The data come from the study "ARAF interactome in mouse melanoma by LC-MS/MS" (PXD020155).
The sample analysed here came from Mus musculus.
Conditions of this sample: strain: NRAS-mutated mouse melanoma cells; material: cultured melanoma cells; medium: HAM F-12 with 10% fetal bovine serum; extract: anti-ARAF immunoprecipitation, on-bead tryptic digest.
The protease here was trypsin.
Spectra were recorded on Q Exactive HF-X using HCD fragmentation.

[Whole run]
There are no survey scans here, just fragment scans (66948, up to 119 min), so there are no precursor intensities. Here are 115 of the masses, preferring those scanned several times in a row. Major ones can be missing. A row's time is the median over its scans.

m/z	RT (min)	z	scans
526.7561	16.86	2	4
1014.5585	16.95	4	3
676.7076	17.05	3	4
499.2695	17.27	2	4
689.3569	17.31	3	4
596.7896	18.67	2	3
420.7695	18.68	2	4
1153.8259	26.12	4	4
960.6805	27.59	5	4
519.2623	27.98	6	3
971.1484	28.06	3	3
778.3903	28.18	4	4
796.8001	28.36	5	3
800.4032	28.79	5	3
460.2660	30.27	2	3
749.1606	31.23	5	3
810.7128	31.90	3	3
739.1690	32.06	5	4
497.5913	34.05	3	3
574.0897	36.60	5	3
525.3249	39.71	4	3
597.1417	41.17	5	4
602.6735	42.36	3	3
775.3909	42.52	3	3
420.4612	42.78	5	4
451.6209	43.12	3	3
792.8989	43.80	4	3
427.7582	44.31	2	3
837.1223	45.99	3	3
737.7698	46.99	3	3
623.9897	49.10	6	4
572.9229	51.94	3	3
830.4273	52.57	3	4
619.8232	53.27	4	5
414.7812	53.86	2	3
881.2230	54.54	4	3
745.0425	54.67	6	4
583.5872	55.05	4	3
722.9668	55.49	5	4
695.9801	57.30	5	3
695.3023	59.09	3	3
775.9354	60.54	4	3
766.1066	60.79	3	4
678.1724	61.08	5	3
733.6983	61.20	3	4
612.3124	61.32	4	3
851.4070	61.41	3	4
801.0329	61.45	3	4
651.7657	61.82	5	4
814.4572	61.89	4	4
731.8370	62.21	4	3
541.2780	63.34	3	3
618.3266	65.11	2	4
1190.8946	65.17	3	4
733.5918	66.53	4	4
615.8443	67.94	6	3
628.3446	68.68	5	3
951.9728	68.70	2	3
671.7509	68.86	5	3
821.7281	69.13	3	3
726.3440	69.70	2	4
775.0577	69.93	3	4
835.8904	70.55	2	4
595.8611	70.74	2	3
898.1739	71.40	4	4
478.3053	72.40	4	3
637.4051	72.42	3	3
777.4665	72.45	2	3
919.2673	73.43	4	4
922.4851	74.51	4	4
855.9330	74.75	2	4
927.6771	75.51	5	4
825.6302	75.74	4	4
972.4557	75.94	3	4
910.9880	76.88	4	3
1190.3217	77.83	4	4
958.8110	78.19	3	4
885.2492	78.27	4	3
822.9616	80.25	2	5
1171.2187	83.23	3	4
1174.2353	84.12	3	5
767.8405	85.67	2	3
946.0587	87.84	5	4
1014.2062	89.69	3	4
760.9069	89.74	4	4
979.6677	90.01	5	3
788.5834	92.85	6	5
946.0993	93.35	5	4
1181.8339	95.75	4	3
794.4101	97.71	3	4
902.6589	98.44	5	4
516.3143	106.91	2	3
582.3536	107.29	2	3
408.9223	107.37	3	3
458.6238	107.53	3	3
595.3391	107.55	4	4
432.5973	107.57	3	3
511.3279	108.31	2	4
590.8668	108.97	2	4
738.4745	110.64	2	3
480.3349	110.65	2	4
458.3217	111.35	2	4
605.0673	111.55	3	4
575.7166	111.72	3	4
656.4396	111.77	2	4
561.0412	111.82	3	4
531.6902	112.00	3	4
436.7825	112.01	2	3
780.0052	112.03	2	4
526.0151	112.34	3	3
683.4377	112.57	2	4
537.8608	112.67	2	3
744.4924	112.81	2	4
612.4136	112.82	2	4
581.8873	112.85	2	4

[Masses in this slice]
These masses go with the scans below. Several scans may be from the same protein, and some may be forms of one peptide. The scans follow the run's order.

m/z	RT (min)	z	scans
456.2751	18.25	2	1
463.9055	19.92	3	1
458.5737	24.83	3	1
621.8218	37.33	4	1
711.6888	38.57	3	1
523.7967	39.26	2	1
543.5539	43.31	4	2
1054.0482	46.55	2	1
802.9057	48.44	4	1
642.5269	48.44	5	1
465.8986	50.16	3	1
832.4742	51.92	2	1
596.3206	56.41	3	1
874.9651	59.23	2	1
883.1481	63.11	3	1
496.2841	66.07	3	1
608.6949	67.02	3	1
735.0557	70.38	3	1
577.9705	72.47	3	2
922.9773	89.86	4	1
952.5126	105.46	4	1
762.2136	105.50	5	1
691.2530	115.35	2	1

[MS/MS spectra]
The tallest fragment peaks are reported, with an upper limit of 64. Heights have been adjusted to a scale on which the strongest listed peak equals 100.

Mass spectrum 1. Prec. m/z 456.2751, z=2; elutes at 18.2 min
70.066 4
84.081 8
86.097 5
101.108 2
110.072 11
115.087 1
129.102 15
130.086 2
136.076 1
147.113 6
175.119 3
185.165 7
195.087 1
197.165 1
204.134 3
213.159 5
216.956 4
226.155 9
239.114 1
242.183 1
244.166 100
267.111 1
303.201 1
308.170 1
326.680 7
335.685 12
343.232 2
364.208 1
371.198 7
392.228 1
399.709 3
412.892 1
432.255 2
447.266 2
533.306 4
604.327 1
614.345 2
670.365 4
Rank 1: KIHTREK, probability 0.95
Protein: AA987161 protein (Zfp729b, Q80VN4)
Annotation: 147.11 = y1 | 432.26 = y3 | 533.31 = y4 | 670.37 = y5 | 335.69 = y5(2+) | 392.23 = y6(2+) | 242.18 = b2 | 129.10 = y1-H2O | 130.09 = y1-NH3 | 326.68 = y5-H2O(2+) | 101.11 = a1 | 447.27 = prec-H2O(2+) | 84.08 = K-NH3 immonium | 86.10 = L/I immonium | 110.07 = H immonium

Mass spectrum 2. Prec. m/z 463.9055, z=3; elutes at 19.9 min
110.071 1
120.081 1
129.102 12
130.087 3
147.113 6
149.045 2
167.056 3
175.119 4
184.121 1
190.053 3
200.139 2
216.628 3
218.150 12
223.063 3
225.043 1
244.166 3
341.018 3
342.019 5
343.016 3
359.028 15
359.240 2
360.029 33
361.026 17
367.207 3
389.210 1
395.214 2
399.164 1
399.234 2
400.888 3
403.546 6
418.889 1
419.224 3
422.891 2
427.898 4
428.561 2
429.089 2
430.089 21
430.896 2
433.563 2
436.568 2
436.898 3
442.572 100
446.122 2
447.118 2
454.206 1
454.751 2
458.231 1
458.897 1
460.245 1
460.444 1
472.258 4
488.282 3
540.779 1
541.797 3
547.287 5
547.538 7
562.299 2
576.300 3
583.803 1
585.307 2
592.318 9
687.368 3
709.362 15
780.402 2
Rank 1: [+42.0106]-M[+15.9949]TRGNQRELAR, probability 0.90
Protein: Small EDRK-rich factor 2 (Serf2, P84102)
Annotation: 175.12 = y1 | 359.24 = y3 | 488.28 = y4 | 472.26 = y8(2+) | 367.21 = y9(3+) | 400.89 = y10(3+) | 190.05 = b1 | 541.80 = y9-NH3(2+) | 592.32 = y10-NH3(2+) | 442.57 = prec-CH4SO(3+) | 458.23 = prec-NH3(3+)

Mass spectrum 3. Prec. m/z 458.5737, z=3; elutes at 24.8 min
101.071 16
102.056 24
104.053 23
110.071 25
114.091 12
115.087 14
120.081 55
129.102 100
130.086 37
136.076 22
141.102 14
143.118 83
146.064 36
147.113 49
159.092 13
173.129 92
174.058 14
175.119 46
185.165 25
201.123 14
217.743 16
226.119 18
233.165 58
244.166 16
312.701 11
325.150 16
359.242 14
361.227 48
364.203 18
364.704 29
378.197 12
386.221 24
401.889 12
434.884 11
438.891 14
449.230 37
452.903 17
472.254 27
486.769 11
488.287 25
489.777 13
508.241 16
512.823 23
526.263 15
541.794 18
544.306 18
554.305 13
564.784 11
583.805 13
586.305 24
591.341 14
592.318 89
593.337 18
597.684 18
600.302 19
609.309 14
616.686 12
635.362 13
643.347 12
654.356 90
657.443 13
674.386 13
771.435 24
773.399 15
Against scan 2, the neutral mass is about 16.00 Da lighter. Shared peaks include that scan's y1, y3, y4 and y8(2+). Shifted by that mass: scan 2's b1 to 174.06.
Rank 1: [+42.0106]-MTRGNQRELAR, probability 0.99
Protein: Small EDRK-rich factor 2 (Serf2, P84102)
Annotation: 175.12 = y1 | 359.24 = y3 | 488.29 = y4 | 472.25 = y8(2+) | 174.06 = b1 | 508.24 = b8(2+) | 564.78 = b9(2+) | 600.30 = b10(2+) | 541.79 = y9-NH3(2+) | 592.32 = y10-NH3(2+) | 146.06 = a1 | 452.90 = prec-NH3(3+) | 101.07 = Q immonium | 102.06 = E immonium | 104.05 = M immonium

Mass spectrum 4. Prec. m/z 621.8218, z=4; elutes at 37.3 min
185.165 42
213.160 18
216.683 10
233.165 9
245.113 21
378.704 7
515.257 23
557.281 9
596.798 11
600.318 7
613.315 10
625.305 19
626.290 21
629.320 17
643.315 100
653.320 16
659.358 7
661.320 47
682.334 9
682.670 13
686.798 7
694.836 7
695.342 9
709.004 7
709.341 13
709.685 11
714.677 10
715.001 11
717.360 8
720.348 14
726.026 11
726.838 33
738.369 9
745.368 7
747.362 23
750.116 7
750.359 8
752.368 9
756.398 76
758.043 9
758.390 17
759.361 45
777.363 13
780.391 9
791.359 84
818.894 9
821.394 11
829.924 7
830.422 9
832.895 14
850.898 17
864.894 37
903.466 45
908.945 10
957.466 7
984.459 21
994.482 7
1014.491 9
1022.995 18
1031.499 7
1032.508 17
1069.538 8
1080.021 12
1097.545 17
Rank 1: LVINGGNGTVEDRKPSELNGEASK, probability 0.90
Protein: CD44 antigen (Cd44, P15379)
Annotation: 1031.50 = y10 | 780.39 = y14(2+) | 829.92 = y15(2+) | 908.95 = y17(2+) | 994.48 = y19(2+) | 1023.00 = y20(2+) | 682.33 = y20(3+) | 1080.02 = y21(2+) | 720.35 = y21(3+) | 758.04 = y22(3+) | 213.16 = b2 | 957.47 = y18-NH3(2+) | 185.17 = a2 | 682.67 = y20(3+) iso1 | 830.42 = y15(2+) iso1

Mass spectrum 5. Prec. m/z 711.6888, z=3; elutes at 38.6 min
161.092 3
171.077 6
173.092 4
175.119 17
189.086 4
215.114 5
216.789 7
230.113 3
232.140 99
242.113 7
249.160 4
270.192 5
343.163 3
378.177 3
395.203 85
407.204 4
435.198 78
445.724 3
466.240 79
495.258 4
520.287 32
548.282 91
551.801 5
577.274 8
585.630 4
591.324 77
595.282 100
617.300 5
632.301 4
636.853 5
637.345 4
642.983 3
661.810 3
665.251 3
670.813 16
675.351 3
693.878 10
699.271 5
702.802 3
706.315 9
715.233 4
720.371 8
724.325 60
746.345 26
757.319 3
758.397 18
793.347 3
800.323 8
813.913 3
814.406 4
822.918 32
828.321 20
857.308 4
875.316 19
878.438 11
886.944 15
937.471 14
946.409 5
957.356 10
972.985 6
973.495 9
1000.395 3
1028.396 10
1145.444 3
Rank 1: STATQEENGLLVGGTRSEAGR, probability 0.99
Protein: Zinc finger protein 219 (Znf219, Q6IQX8)
Annotation: 175.12 = y1 | 232.14 = y2 | 675.35 = y6 | 445.72 = y9(2+) | 495.26 = y10(2+) | 551.80 = y11(2+) | 636.85 = y13(2+) | 693.88 = y14(2+) | 758.40 = y15(2+) | 822.92 = y16(2+) | 886.94 = y17(2+) | 937.47 = y18(2+) | 972.99 = y19(2+) | 189.09 = b2 | 215.11 = y2-NH3 | 813.91 = y16-H2O(2+) | 814.41 = y16-NH3(2+) | 878.44 = y17-NH3(2+) | 171.08 = b2-H2O | 242.11 = b3-H2O | 343.16 = b4-H2O | 161.09 = a2 | 973.50 = y19(2+) iso1

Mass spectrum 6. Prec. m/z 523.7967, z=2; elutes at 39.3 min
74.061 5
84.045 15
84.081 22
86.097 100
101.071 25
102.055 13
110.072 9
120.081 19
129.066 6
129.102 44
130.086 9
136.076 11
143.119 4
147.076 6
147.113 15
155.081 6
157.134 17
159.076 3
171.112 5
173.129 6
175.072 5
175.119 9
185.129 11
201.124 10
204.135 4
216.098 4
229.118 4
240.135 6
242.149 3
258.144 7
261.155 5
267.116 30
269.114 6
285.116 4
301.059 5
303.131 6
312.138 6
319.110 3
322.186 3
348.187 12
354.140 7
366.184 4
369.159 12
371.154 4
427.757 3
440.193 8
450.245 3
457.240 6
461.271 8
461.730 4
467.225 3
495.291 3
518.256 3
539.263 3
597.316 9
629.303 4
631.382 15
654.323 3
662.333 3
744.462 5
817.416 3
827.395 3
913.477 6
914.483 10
Rank 1: SSQLGIISNK, probability 0.99
Protein: Nonsense-mediated mRNA decay factor SMG7 (Smg7, Q5RJH6)
Annotation: 147.11 = y1 | 261.16 = y2 | 348.19 = y3 | 461.27 = y4 | 631.38 = y6 | 744.46 = y7 | 175.07 = b2 | 303.13 = b3 | 129.10 = y1-H2O | 130.09 = y1-NH3 | 427.76 = y8-H2O(2+) | 285.12 = b3-H2O | 147.08 = a2 | 84.05 = Q-NH3 immonium | 84.08 = K-NH3 immonium | 86.10 = L/I immonium | 101.07 = Q immonium

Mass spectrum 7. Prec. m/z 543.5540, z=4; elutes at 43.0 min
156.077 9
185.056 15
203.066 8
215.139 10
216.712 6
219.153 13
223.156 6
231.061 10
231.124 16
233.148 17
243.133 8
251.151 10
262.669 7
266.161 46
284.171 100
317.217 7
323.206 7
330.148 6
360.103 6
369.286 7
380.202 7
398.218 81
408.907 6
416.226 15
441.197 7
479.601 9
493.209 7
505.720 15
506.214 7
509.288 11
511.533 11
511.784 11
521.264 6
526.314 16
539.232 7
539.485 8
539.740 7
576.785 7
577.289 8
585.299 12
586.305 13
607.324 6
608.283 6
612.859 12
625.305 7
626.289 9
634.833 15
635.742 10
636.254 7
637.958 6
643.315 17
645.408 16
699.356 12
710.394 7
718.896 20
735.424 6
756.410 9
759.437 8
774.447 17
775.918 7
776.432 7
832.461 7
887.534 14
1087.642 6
Rank 1: KHLEINPDHSIIETLRQK, probability 0.99
Protein: Heat shock protein HSP 90-alpha (Hsp90aa1, P07901)
Annotation: 645.41 = y5 | 323.21 = y5(2+) | 774.45 = y6 | 887.53 = y7 | 1087.64 = y9 | 612.86 = y10(2+) | 408.91 = y10(3+) | 718.90 = y12(2+) | 479.60 = y12(3+) | 775.92 = y13(2+) | 511.53 = y17(4+) | 266.16 = b2 | 735.42 = b6 | 832.46 = b7 | 586.31 = b10(2+) | 577.29 = b10-H2O(2+) | 511.78 = y17(4+) iso1

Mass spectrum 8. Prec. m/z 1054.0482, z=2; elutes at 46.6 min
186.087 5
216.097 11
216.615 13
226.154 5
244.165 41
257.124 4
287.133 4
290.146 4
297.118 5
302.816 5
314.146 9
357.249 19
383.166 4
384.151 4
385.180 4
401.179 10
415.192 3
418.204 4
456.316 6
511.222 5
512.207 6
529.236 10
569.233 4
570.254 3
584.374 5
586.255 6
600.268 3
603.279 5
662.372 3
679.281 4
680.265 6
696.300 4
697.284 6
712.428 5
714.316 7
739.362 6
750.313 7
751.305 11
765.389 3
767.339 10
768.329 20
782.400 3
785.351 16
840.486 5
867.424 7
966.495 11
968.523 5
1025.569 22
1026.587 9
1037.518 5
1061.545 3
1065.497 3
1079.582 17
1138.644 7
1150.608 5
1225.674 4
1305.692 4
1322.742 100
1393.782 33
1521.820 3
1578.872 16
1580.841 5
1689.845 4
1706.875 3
Rank 1: NTGQQGQAPSLGQQQQVLPK, probability 0.99
Protein: Mediator of RNA polymerase II transcription subunit 13 (Med13, Q5SWW4)
Annotation: 244.17 = y2 | 357.25 = y3 | 456.32 = y4 | 584.37 = y5 | 712.43 = y6 | 840.49 = y7 | 1025.57 = y9 | 1138.64 = y10 | 1225.67 = y11 | 1322.74 = y12 | 1393.78 = y13 | 1521.82 = y14 | 1578.87 = y15 | 216.10 = b2 | 401.18 = b4 | 529.24 = b5 | 586.26 = b6 | 714.32 = b7 | 785.35 = b8 | 226.15 = y2-H2O | 1305.69 = y12-NH3 | 383.17 = b4-H2O | 384.15 = b4-NH3 | 511.22 = b5-H2O | 512.21 = b5-NH3 | 569.23 = b6-NH3 | 696.30 = b7-H2O | 697.28 = b7-NH3 | 767.34 = b8-H2O | 768.33 = b8-NH3 | 1065.50 = b11-NH3 | 186.09 = int GQ | 257.12 = int QQ | 287.13 = int TGQ | 314.15 = int GQQ | 385.18 = int QQQ | 415.19 = int TGQQ

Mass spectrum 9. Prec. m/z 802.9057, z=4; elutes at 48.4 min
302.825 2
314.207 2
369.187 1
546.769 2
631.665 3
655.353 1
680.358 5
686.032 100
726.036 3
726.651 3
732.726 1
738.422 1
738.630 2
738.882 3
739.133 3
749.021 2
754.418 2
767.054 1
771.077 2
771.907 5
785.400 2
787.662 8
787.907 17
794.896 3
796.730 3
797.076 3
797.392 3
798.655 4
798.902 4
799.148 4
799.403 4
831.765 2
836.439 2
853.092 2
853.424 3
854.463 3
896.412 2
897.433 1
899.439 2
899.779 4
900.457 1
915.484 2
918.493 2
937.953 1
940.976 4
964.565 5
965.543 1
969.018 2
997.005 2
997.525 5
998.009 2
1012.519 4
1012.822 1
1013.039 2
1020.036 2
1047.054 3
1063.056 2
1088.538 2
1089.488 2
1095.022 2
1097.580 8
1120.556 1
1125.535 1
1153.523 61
Rank 1: AGEVRPNGEGADPGGGRSYGGFRPLPSALPNR, probability 0.60
Protein: Zinc finger protein 219 (Znf219, Q6IQX8), if the peptide is right
Annotation: 754.42 = y7 | 964.57 = y9 | 686.03 = y20(3+) | 767.05 = y23(3+) | 899.44 = y27(3+) | 738.63 = y29(4+) | 1153.52 = b12 | 749.02 = b23(3+) | 369.19 = y3-NH3 | 1020.04 = y20-NH3(2+) | 1125.54 = a12 | 798.66 = prec-NH3(4+) | 738.88 = y29(4+) iso1 | 739.13 = y29(4+) iso2 | 798.90 = prec-NH3(4+) iso1 | 799.15 = prec-NH3(4+) iso2 | 799.40 = prec-NH3(4+) iso3 | 899.78 = y27(3+) iso1

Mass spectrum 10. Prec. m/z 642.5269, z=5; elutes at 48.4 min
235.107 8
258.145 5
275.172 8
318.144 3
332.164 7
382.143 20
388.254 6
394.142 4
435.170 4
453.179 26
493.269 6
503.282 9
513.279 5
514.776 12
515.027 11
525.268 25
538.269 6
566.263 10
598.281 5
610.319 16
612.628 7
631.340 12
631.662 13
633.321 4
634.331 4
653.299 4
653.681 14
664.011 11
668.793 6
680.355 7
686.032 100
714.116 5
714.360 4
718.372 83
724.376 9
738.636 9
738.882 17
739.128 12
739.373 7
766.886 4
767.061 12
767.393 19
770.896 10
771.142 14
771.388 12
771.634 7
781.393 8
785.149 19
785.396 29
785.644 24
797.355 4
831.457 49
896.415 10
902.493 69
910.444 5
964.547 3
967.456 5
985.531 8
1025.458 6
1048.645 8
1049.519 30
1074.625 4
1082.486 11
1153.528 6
Rank 1: AGEVRPNGEGADPGGGRSYGGFRPLPSALPNR, probability 0.90
Protein: Zinc finger protein 219 (Znf219, Q6IQX8)
Annotation: 964.55 = y9 | 653.68 = y19(3+) | 686.03 = y20(3+) | 767.06 = y23(3+) | 513.28 = b5 | 610.32 = b6 | 724.38 = b7 | 781.39 = b8 | 910.44 = b9 | 967.46 = b10 | 1153.53 = b12 | 767.39 = y23(3+) iso1
Likely interfering peptide: SFM[+15.9949]ALSQDIQK, charge 2, m/z 642.32; its peaks: 235.11 = b2 | 275.17 = y2 | 382.14 = b3 | 388.25 = y3 | 453.18 = b4 | 503.28 = y4 | 566.26 = b5 | 631.34 = y5 | 653.30 = b6 | 718.37 = y6 | 831.46 = y7 | 902.49 = y8

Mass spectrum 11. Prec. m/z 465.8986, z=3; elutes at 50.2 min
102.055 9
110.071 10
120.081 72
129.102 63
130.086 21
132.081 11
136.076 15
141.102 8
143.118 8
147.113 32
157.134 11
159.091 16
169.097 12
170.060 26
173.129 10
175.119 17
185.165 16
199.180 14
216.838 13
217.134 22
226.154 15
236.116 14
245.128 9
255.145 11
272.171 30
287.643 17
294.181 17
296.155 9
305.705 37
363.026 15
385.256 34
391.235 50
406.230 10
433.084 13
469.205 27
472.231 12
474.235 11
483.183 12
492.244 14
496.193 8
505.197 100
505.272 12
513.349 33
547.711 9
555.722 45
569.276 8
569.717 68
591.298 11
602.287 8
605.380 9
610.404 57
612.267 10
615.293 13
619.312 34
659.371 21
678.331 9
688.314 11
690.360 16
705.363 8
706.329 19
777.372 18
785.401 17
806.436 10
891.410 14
Rank 1: WREFSANNPFK, probability 0.99
Protein: Chromodomain-helicase-DNA-binding protein 5 (Chd5, A2A8L1)
Annotation: 147.11 = y1 | 294.18 = y2 | 391.24 = y3 | 505.27 = y4 | 619.31 = y5 | 690.36 = y6 | 472.23 = b3 | 706.33 = b5 | 777.37 = b6 | 891.41 = b7 | 129.10 = y1-H2O | 130.09 = y1-NH3 | 602.29 = y5-NH3 | 688.31 = b5-H2O | 678.33 = a5 | 102.06 = E immonium | 120.08 = F immonium | 159.09 = W immonium

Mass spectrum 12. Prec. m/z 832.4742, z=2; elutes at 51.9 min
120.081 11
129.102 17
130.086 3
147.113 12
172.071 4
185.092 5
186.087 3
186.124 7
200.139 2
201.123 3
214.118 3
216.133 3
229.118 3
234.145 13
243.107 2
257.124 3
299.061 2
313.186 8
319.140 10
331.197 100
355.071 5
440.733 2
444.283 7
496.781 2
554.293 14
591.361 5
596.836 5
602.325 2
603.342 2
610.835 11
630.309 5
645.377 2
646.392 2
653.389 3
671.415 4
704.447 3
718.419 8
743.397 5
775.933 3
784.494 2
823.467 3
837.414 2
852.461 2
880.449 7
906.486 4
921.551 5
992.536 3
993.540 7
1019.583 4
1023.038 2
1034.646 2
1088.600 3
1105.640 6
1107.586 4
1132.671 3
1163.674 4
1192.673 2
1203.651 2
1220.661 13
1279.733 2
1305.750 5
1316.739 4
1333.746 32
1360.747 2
Rank 1: LDSGKELHINLIPSK, probability 0.99
Protein: Heat shock protein HSP 90-alpha (Hsp90aa1, P07901)
Annotation: 147.11 = y1 | 234.15 = y2 | 331.20 = y3 | 444.28 = y4 | 671.42 = y6 | 784.49 = y7 | 921.55 = y8 | 1034.65 = y9 | 1163.67 = y10 | 646.39 = y11(2+) | 718.42 = y13(2+) | 775.93 = y14(2+) | 229.12 = b2 | 630.31 = b6 | 743.40 = b7 | 880.45 = b8 | 440.73 = b8(2+) | 993.54 = b9 | 1107.59 = b10 | 554.29 = b10(2+) | 1220.66 = b11 | 610.84 = b11(2+) | 1333.75 = b12 | 129.10 = y1-H2O | 130.09 = y1-NH3 | 216.13 = y2-H2O | 313.19 = y3-H2O | 653.39 = y6-H2O | 1203.65 = b11-NH3 | 602.33 = b11-NH3(2+) | 1316.74 = b12-NH3 | 201.12 = a2 | 852.46 = a8 | 1192.67 = a11 | 1305.75 = a12 | 823.47 = prec-H2O(2+) | 185.09 = int PS | 186.12 = int GK

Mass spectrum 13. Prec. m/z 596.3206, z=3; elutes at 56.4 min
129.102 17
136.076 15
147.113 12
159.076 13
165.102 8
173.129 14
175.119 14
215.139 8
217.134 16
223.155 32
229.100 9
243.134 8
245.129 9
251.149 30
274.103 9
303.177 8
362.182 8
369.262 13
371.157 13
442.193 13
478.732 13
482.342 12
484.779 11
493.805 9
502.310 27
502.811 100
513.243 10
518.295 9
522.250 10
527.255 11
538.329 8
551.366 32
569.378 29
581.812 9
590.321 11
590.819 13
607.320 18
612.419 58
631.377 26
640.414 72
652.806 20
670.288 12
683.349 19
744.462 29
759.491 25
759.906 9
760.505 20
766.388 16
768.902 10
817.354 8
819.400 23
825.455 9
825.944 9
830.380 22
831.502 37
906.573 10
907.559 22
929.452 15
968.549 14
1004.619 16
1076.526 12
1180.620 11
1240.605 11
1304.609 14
Rank 1: HLEINPDHSIIETLR, probability 0.99
Protein: Heat shock protein HSP 90-alpha (Hsp90aa1, P07901)
Annotation: 175.12 = y1 | 518.30 = y4 | 631.38 = y5 | 744.46 = y6 | 831.50 = y7 | 968.55 = y8 | 484.78 = y8(2+) | 1180.62 = y10 | 590.82 = y10(2+) | 768.90 = y13(2+) | 825.46 = y14(2+) | 251.15 = b2 | 607.32 = b5 | 819.40 = b7 | 478.73 = b8(2+) | 522.25 = b9(2+) | 581.81 = y10-H2O(2+) | 759.91 = y13-H2O(2+) | 362.18 = b3-H2O | 513.24 = b9-H2O(2+) | 223.16 = a2 | 590.32 = prec-H2O(3+)

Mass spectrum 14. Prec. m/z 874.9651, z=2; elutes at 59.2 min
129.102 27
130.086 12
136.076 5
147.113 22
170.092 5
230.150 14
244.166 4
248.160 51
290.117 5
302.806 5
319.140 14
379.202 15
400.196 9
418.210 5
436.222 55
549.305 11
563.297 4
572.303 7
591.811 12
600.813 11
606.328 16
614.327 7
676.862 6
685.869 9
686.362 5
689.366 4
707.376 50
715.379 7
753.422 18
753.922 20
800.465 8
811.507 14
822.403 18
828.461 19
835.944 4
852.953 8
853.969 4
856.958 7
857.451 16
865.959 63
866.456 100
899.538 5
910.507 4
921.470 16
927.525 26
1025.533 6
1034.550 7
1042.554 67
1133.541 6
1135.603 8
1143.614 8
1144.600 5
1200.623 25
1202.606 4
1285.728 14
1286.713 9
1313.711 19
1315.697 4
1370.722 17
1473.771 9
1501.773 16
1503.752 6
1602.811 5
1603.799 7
Rank 1: QDRTLTIVDTGIGMTK, probability 0.99
Protein: Heat shock protein HSP 90-alpha (Hsp90aa1, P07901)
Annotation: 147.11 = y1 | 248.16 = y2 | 379.20 = y3 | 436.22 = y4 | 549.31 = y5 | 606.33 = y6 | 707.38 = y7 | 822.40 = y8 | 921.47 = y9 | 1034.55 = y10 | 1135.60 = y11 | 753.42 = y14(2+) | 400.20 = b3 | 614.33 = b5 | 715.38 = b6 | 828.46 = b7 | 927.53 = b8 | 1042.55 = b9 | 572.30 = b10(2+) | 1200.62 = b11 | 600.81 = b11(2+) | 1313.71 = b12 | 1370.72 = b13 | 685.87 = b13(2+) | 1501.77 = b14 | 1602.81 = b15 | 129.10 = y1-H2O | 130.09 = y1-NH3 | 230.15 = y2-H2O | 418.21 = y4-H2O | 689.37 = y7-H2O | 910.51 = b8-NH3 | 1025.53 = b9-NH3 | 563.30 = b10-H2O(2+) | 591.81 = b11-H2O(2+) | 676.86 = b13-H2O(2+) | 800.47 = a7 | 1473.77 = a14 | 865.96 = prec-H2O(2+) | 866.46 = prec-NH3(2+) | 290.12 = int GMT | 753.92 = y14(2+) iso1

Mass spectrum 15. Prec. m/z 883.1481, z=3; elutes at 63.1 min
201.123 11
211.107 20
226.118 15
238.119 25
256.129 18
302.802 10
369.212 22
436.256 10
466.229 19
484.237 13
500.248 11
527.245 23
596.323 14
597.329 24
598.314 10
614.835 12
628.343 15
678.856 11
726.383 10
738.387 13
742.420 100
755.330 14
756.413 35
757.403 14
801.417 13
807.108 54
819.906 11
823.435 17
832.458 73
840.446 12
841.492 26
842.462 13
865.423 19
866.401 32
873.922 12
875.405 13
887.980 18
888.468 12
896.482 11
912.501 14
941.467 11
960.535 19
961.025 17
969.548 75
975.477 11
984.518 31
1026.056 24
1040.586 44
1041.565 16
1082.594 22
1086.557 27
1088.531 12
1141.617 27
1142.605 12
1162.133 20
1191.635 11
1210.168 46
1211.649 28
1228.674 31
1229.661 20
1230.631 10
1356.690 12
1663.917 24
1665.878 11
Rank 1: [+42.0106]-SVPSALMKQPPIQSTAGAVPVRNEK, probability 0.99
Protein: Microfibrillar-associated protein 1A (Mfap1a, C0HKD8)
Annotation: 742.42 = y6 | 841.49 = y7 | 969.55 = y9 | 1040.59 = y10 | 1141.62 = y11 | 1228.67 = y12 | 614.84 = y12(2+) | 678.86 = y13(2+) | 1663.92 = y16 | 832.46 = y16(2+) | 896.48 = y17(2+) | 960.54 = y18(2+) | 1026.06 = y19(2+) | 1082.59 = y20(2+) | 1210.17 = y23(2+) | 807.11 = y23(3+) | 484.24 = b5 | 597.33 = b6 | 984.52 = b9 | 628.34 = y5-NH3 | 1211.65 = y12-NH3 | 887.98 = y17-NH3(2+) | 211.11 = b2-H2O | 466.23 = b5-H2O | 201.12 = a2 | 226.12 = int QP | 238.12 = int PSA-H2O | 256.13 = int PSA | 369.21 = int PSAL | 436.26 = int QPPI | 598.31 = int PIQSTA

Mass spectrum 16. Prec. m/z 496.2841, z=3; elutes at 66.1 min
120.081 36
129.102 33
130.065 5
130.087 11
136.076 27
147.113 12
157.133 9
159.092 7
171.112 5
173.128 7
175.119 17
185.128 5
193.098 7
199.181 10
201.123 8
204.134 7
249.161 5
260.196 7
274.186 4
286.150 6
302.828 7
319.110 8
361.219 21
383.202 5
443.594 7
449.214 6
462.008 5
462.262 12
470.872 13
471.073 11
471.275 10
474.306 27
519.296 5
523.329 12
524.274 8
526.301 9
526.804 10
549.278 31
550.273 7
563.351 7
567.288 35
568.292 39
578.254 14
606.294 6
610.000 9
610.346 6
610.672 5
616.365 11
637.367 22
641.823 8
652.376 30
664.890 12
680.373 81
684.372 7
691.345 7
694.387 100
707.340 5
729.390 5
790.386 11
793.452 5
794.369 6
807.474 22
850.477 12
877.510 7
Rank 1: REPPSLLGYLSVR, probability 0.99
Protein: Zinc finger protein 219 (Znf219, Q6IQX8)
Annotation: 175.12 = y1 | 274.19 = y2 | 361.22 = y3 | 474.31 = y4 | 637.37 = y5 | 694.39 = y6 | 807.47 = y7 | 286.15 = b2 | 383.20 = b3 | 567.29 = b5 | 680.37 = b6 | 793.45 = b7 | 850.48 = b8 | 549.28 = b5-H2O | 652.38 = a6 | 171.11 = int LG | 173.13 = int SL-CO | 201.12 = int SL | 136.08 = Y immonium

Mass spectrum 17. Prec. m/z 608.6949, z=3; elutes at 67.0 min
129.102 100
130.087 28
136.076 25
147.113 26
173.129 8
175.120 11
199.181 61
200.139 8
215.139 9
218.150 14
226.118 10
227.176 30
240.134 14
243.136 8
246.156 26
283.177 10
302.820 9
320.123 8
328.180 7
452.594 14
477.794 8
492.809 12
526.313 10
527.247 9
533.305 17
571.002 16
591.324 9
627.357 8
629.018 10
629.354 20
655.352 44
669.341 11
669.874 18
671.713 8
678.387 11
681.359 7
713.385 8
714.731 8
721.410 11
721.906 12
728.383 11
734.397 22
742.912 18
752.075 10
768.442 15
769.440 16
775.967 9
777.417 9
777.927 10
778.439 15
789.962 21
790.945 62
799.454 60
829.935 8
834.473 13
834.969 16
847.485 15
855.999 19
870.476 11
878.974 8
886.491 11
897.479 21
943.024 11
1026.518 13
Rank 1: LLLELEERALLREAR, probability 0.99
Protein: Zinc finger protein 219 (Znf219, Q6IQX8)
Annotation: 175.12 = y1 | 246.16 = y2 | 492.81 = y8(2+) | 678.39 = y11(2+) | 742.91 = y12(2+) | 799.45 = y13(2+) | 533.31 = y13(3+) | 856.00 = y14(2+) | 571.00 = y14(3+) | 227.18 = b2 | 789.96 = b13(2+) | 627.36 = y5-NH3 | 669.87 = y11-NH3(2+) | 734.40 = y12-NH3(2+) | 790.95 = y13-NH3(2+) | 847.49 = y14-NH3(2+) | 199.18 = a2

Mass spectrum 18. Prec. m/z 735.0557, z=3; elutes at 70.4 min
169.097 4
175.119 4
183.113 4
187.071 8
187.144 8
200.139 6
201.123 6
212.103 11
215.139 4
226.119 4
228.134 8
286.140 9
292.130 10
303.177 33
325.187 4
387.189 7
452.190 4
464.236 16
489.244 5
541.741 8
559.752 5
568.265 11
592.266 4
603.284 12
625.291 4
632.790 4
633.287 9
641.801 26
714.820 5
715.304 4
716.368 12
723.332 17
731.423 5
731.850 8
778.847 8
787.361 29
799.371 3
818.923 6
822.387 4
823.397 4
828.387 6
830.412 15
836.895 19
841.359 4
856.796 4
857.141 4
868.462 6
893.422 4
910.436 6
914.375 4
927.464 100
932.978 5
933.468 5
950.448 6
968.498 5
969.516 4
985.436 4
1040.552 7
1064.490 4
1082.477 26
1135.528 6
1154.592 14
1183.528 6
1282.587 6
Rank 1: LGPAEVWTSRQALQDLYQK, probability 0.60
Protein: Nonsense-mediated mRNA decay factor SMG7 (Smg7, Q5RJH6), if the peptide is right
Annotation: 818.92 = y13(2+) | 868.46 = y14(2+) | 932.98 = y15(2+) | 968.50 = y16(2+)

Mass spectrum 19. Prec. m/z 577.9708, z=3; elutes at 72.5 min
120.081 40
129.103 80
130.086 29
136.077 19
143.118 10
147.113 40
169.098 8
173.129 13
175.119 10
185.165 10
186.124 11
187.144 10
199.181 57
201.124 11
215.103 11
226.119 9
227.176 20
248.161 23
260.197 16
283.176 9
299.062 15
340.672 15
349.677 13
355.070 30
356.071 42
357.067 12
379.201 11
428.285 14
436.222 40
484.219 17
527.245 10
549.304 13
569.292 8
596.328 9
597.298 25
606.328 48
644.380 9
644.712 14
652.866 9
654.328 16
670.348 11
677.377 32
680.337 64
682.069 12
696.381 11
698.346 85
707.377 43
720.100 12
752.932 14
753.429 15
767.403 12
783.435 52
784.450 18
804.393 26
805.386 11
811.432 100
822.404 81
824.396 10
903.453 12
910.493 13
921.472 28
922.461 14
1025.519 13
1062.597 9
Against scan 14, this peptide measures about 17.03 Da lighter. Recurring here: scan 14's y3, y4, y5, y6, y7, y8, y9 and y14(2+). Moved by the same mass: scan 14's b5 to 597.30, b6 to 698.35, b7 to 811.43, b8 to 910.49, b9 to 1025.52.
Rank 1: [-17.0265]-QDRTLTIVDTGIGMTK, probability 0.99
Protein: Heat shock protein HSP 90-alpha (Hsp90aa1, P07901)
Annotation: 147.11 = y1 | 248.16 = y2 | 379.20 = y3 | 436.22 = y4 | 549.30 = y5 | 606.33 = y6 | 707.38 = y7 | 822.40 = y8 | 921.47 = y9 | 753.43 = y14(2+) | 484.22 = b4 | 597.30 = b5 | 698.35 = b6 | 349.68 = b6(2+) | 811.43 = b7 | 910.49 = b8 | 1025.52 = b9 | 129.10 = y1-H2O | 130.09 = y1-NH3 | 804.39 = y8-H2O | 903.45 = y9-H2O | 680.34 = b6-H2O | 340.67 = b6-H2O(2+) | 670.35 = a6 | 783.44 = a7 | 215.10 = int VD

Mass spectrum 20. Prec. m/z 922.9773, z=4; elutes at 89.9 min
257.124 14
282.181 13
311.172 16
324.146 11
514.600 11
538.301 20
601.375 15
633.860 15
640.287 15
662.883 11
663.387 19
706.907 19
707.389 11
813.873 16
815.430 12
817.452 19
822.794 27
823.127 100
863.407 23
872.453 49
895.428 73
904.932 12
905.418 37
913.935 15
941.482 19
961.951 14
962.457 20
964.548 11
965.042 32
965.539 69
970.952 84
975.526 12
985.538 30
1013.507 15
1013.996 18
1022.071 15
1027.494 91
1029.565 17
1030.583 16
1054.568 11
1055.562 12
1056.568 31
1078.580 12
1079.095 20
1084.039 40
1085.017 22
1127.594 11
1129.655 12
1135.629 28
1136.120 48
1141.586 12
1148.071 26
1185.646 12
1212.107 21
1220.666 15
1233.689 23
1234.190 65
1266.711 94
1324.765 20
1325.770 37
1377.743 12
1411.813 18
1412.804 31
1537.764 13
Rank 1: GQGTDRLLSTESHDEVTNILQQPLALGYFVSTAK, probability 0.90
Protein: Mediator of RNA polymerase II transcription subunit 13 (Med13, Q5SWW4)
Annotation: 815.43 = y7 | 872.45 = y8 | 985.54 = y9 | 1056.57 = y10 | 1266.71 = y12 | 633.86 = y12(2+) | 813.87 = b15(2+) | 863.41 = b16(2+) | 913.94 = b17(2+) | 970.95 = b18(2+) | 1027.49 = b19(2+) | 1084.04 = b20(2+) | 1148.07 = b21(2+) | 1212.11 = b22(2+) | 1377.74 = y13-NH3 | 904.93 = b17-H2O(2+) | 905.42 = b17-NH3(2+) | 961.95 = b18-H2O(2+) | 282.18 = int PLA | 962.46 = b18-H2O(2+) iso1

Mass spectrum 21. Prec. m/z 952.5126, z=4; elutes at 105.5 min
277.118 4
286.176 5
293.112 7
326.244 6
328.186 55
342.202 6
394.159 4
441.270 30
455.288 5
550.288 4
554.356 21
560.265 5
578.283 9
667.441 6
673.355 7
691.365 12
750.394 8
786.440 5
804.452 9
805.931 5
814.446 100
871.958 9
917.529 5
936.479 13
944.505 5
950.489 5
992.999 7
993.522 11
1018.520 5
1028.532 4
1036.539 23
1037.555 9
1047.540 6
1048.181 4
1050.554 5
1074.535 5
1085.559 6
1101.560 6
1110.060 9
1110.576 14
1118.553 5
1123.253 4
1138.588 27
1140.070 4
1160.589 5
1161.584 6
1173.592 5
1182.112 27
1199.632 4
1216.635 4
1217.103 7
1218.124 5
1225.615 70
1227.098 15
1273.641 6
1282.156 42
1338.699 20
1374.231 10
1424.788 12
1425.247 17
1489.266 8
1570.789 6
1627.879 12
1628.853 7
Rank 1: DLVILLYETALLSSGFSLEDPQTHANRIYRMIK, probability 0.99
Protein: Heat shock protein HSP 90-alpha (Hsp90aa1, P07901)
Annotation: 1627.88 = y13 | 814.45 = y13(2+) | 871.96 = y14(2+) | 936.48 = y15(2+) | 1036.54 = y17(2+) | 691.37 = y17(3+) | 1110.06 = y18(2+) | 1138.59 = y19(2+) | 1182.11 = y20(2+) | 1225.62 = y21(2+) | 1282.16 = y22(2+) | 1338.70 = y23(2+) | 1374.23 = y24(2+) | 1489.27 = y26(2+) | 1570.79 = y27(2+) | 1047.54 = y27(3+) | 328.19 = b3 | 441.27 = b4 | 554.36 = b5 | 667.44 = b6 | 805.93 = y13-NH3(2+) | 1101.56 = y18-NH3(2+) | 1173.59 = y20-NH3(2+) | 1217.10 = y21-NH3(2+) | 1273.64 = y22-NH3(2+) | 286.18 = int TAL | 293.11 = int YE | 326.24 = int LVI | 394.16 = int YET

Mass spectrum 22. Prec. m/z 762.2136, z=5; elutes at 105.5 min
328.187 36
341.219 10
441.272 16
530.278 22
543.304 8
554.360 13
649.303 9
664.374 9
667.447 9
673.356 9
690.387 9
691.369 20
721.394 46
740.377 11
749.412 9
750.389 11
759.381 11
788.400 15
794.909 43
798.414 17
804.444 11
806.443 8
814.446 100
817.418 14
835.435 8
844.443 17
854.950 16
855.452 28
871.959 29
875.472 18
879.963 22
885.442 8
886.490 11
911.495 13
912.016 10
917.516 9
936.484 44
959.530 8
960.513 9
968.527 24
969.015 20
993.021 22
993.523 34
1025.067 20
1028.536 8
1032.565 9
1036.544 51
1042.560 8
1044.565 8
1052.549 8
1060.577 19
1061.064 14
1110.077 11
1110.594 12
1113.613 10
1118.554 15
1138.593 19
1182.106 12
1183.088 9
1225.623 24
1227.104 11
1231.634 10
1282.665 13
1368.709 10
The same neutral mass as scan 21, at another charge and at about the same time. Shared peaks include scan 21's y14(2+), y15(2+), y17(2+), y17(3+), y18(2+), y19(2+), y20(2+) and y21(2+).
Rank 1: DLVILLYETALLSSGFSLEDPQTHANRIYRMIK, probability 0.90
Protein: Heat shock protein HSP 90-alpha (Hsp90aa1, P07901)
Annotation: 814.45 = y13(2+) | 543.30 = y13(3+) | 871.96 = y14(2+) | 936.48 = y15(2+) | 993.02 = y16(2+) | 1036.54 = y17(2+) | 691.37 = y17(3+) | 1110.08 = y18(2+) | 740.38 = y18(3+) | 1138.59 = y19(2+) | 759.38 = y19(3+) | 1182.11 = y20(2+) | 788.40 = y20(3+) | 1225.62 = y21(2+) | 817.42 = y21(3+) | 328.19 = b3 | 441.27 = b4 | 554.36 = b5 | 667.45 = b6 | 959.53 = b8 | 1060.58 = b9 | 1113.61 = b10-H2O | 649.30 = int PQTHAN | 993.52 = y16(2+) iso1

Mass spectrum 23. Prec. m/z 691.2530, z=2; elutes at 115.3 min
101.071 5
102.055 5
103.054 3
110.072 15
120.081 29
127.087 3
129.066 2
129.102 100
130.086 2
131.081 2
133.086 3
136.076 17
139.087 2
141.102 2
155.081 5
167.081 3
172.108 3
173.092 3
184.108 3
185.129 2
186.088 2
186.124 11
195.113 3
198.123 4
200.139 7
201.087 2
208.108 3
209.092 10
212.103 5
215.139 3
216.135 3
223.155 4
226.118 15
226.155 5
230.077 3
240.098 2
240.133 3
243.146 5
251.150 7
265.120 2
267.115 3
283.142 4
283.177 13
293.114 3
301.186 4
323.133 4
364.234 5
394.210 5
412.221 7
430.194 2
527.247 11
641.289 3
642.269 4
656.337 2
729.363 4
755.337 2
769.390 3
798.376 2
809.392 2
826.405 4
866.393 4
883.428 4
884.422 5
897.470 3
Rank 1: unassigned

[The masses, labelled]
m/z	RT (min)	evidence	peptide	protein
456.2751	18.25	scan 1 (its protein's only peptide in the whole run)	KIHTREK	Zfp729b (rests on one peptide)
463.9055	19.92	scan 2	[+42.0106]-M[+15.9949]TRGNQRELAR	Serf2
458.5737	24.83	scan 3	[+42.0106]-MTRGNQRELAR	Serf2
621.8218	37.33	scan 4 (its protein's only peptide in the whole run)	LVINGGNGTVEDRKPSELNGEASK	Cd44 (rests on one peptide)
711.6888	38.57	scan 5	STATQEENGLLVGGTRSEAGR	Znf219
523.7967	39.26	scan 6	SSQLGIISNK	Smg7
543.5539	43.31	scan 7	KHLEINPDHSIIETLRQK	Hsp90aa1
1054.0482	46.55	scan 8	NTGQQGQAPSLGQQQQVLPK	Med13
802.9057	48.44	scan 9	AGEVRPNGEGADPGGGRSYGGFRPLPSALPNR (uncertain)	Znf219, if the peptide is right
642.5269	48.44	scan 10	AGEVRPNGEGADPGGGRSYGGFRPLPSALPNR	Znf219
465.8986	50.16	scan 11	WREFSANNPFK	Chd5
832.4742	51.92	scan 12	LDSGKELHINLIPSK	Hsp90aa1
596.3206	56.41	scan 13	HLEINPDHSIIETLR	Hsp90aa1
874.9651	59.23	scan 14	QDRTLTIVDTGIGMTK	Hsp90aa1
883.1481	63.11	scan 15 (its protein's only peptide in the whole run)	[+42.0106]-SVPSALMKQPPIQSTAGAVPVRNEK	Mfap1a (rests on one peptide)
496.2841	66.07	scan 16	REPPSLLGYLSVR	Znf219
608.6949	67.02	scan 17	LLLELEERALLREAR	Znf219
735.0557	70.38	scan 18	LGPAEVWTSRQALQDLYQK (uncertain)	Smg7, if the peptide is right
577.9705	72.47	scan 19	[-17.0265]-QDRTLTIVDTGIGMTK	Hsp90aa1
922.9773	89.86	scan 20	GQGTDRLLSTESHDEVTNILQQPLALGYFVSTAK	Med13
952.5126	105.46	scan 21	DLVILLYETALLSSGFSLEDPQTHANRIYRMIK	Hsp90aa1
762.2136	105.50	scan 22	DLVILLYETALLSSGFSLEDPQTHANRIYRMIK	Hsp90aa1
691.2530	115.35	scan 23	unlabelled	-

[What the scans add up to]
- Scans 5, 10, 16 and 17: 4 peptides of Zinc finger protein 219 (Znf219, Q6IQX8). These scans cover residues 123-137, 376-420 and 476-496 of its 726 residues. Scan 9 may belong here too.
- Scans 7, 12, 13, 14, 19, 21 and 22: 5 peptides of Heat shock protein HSP 90-alpha (Hsp90aa1, P07901). These scans cover residues 70-100, 633-650 and 662-694 of its 733 residues.
- Scans 8 and 20: 2 peptides of Mediator of RNA polymerase II transcription subunit 13 (Med13, Q5SWW4). These scans cover residues 436-455 and 2037-2070 of its 2171 residues.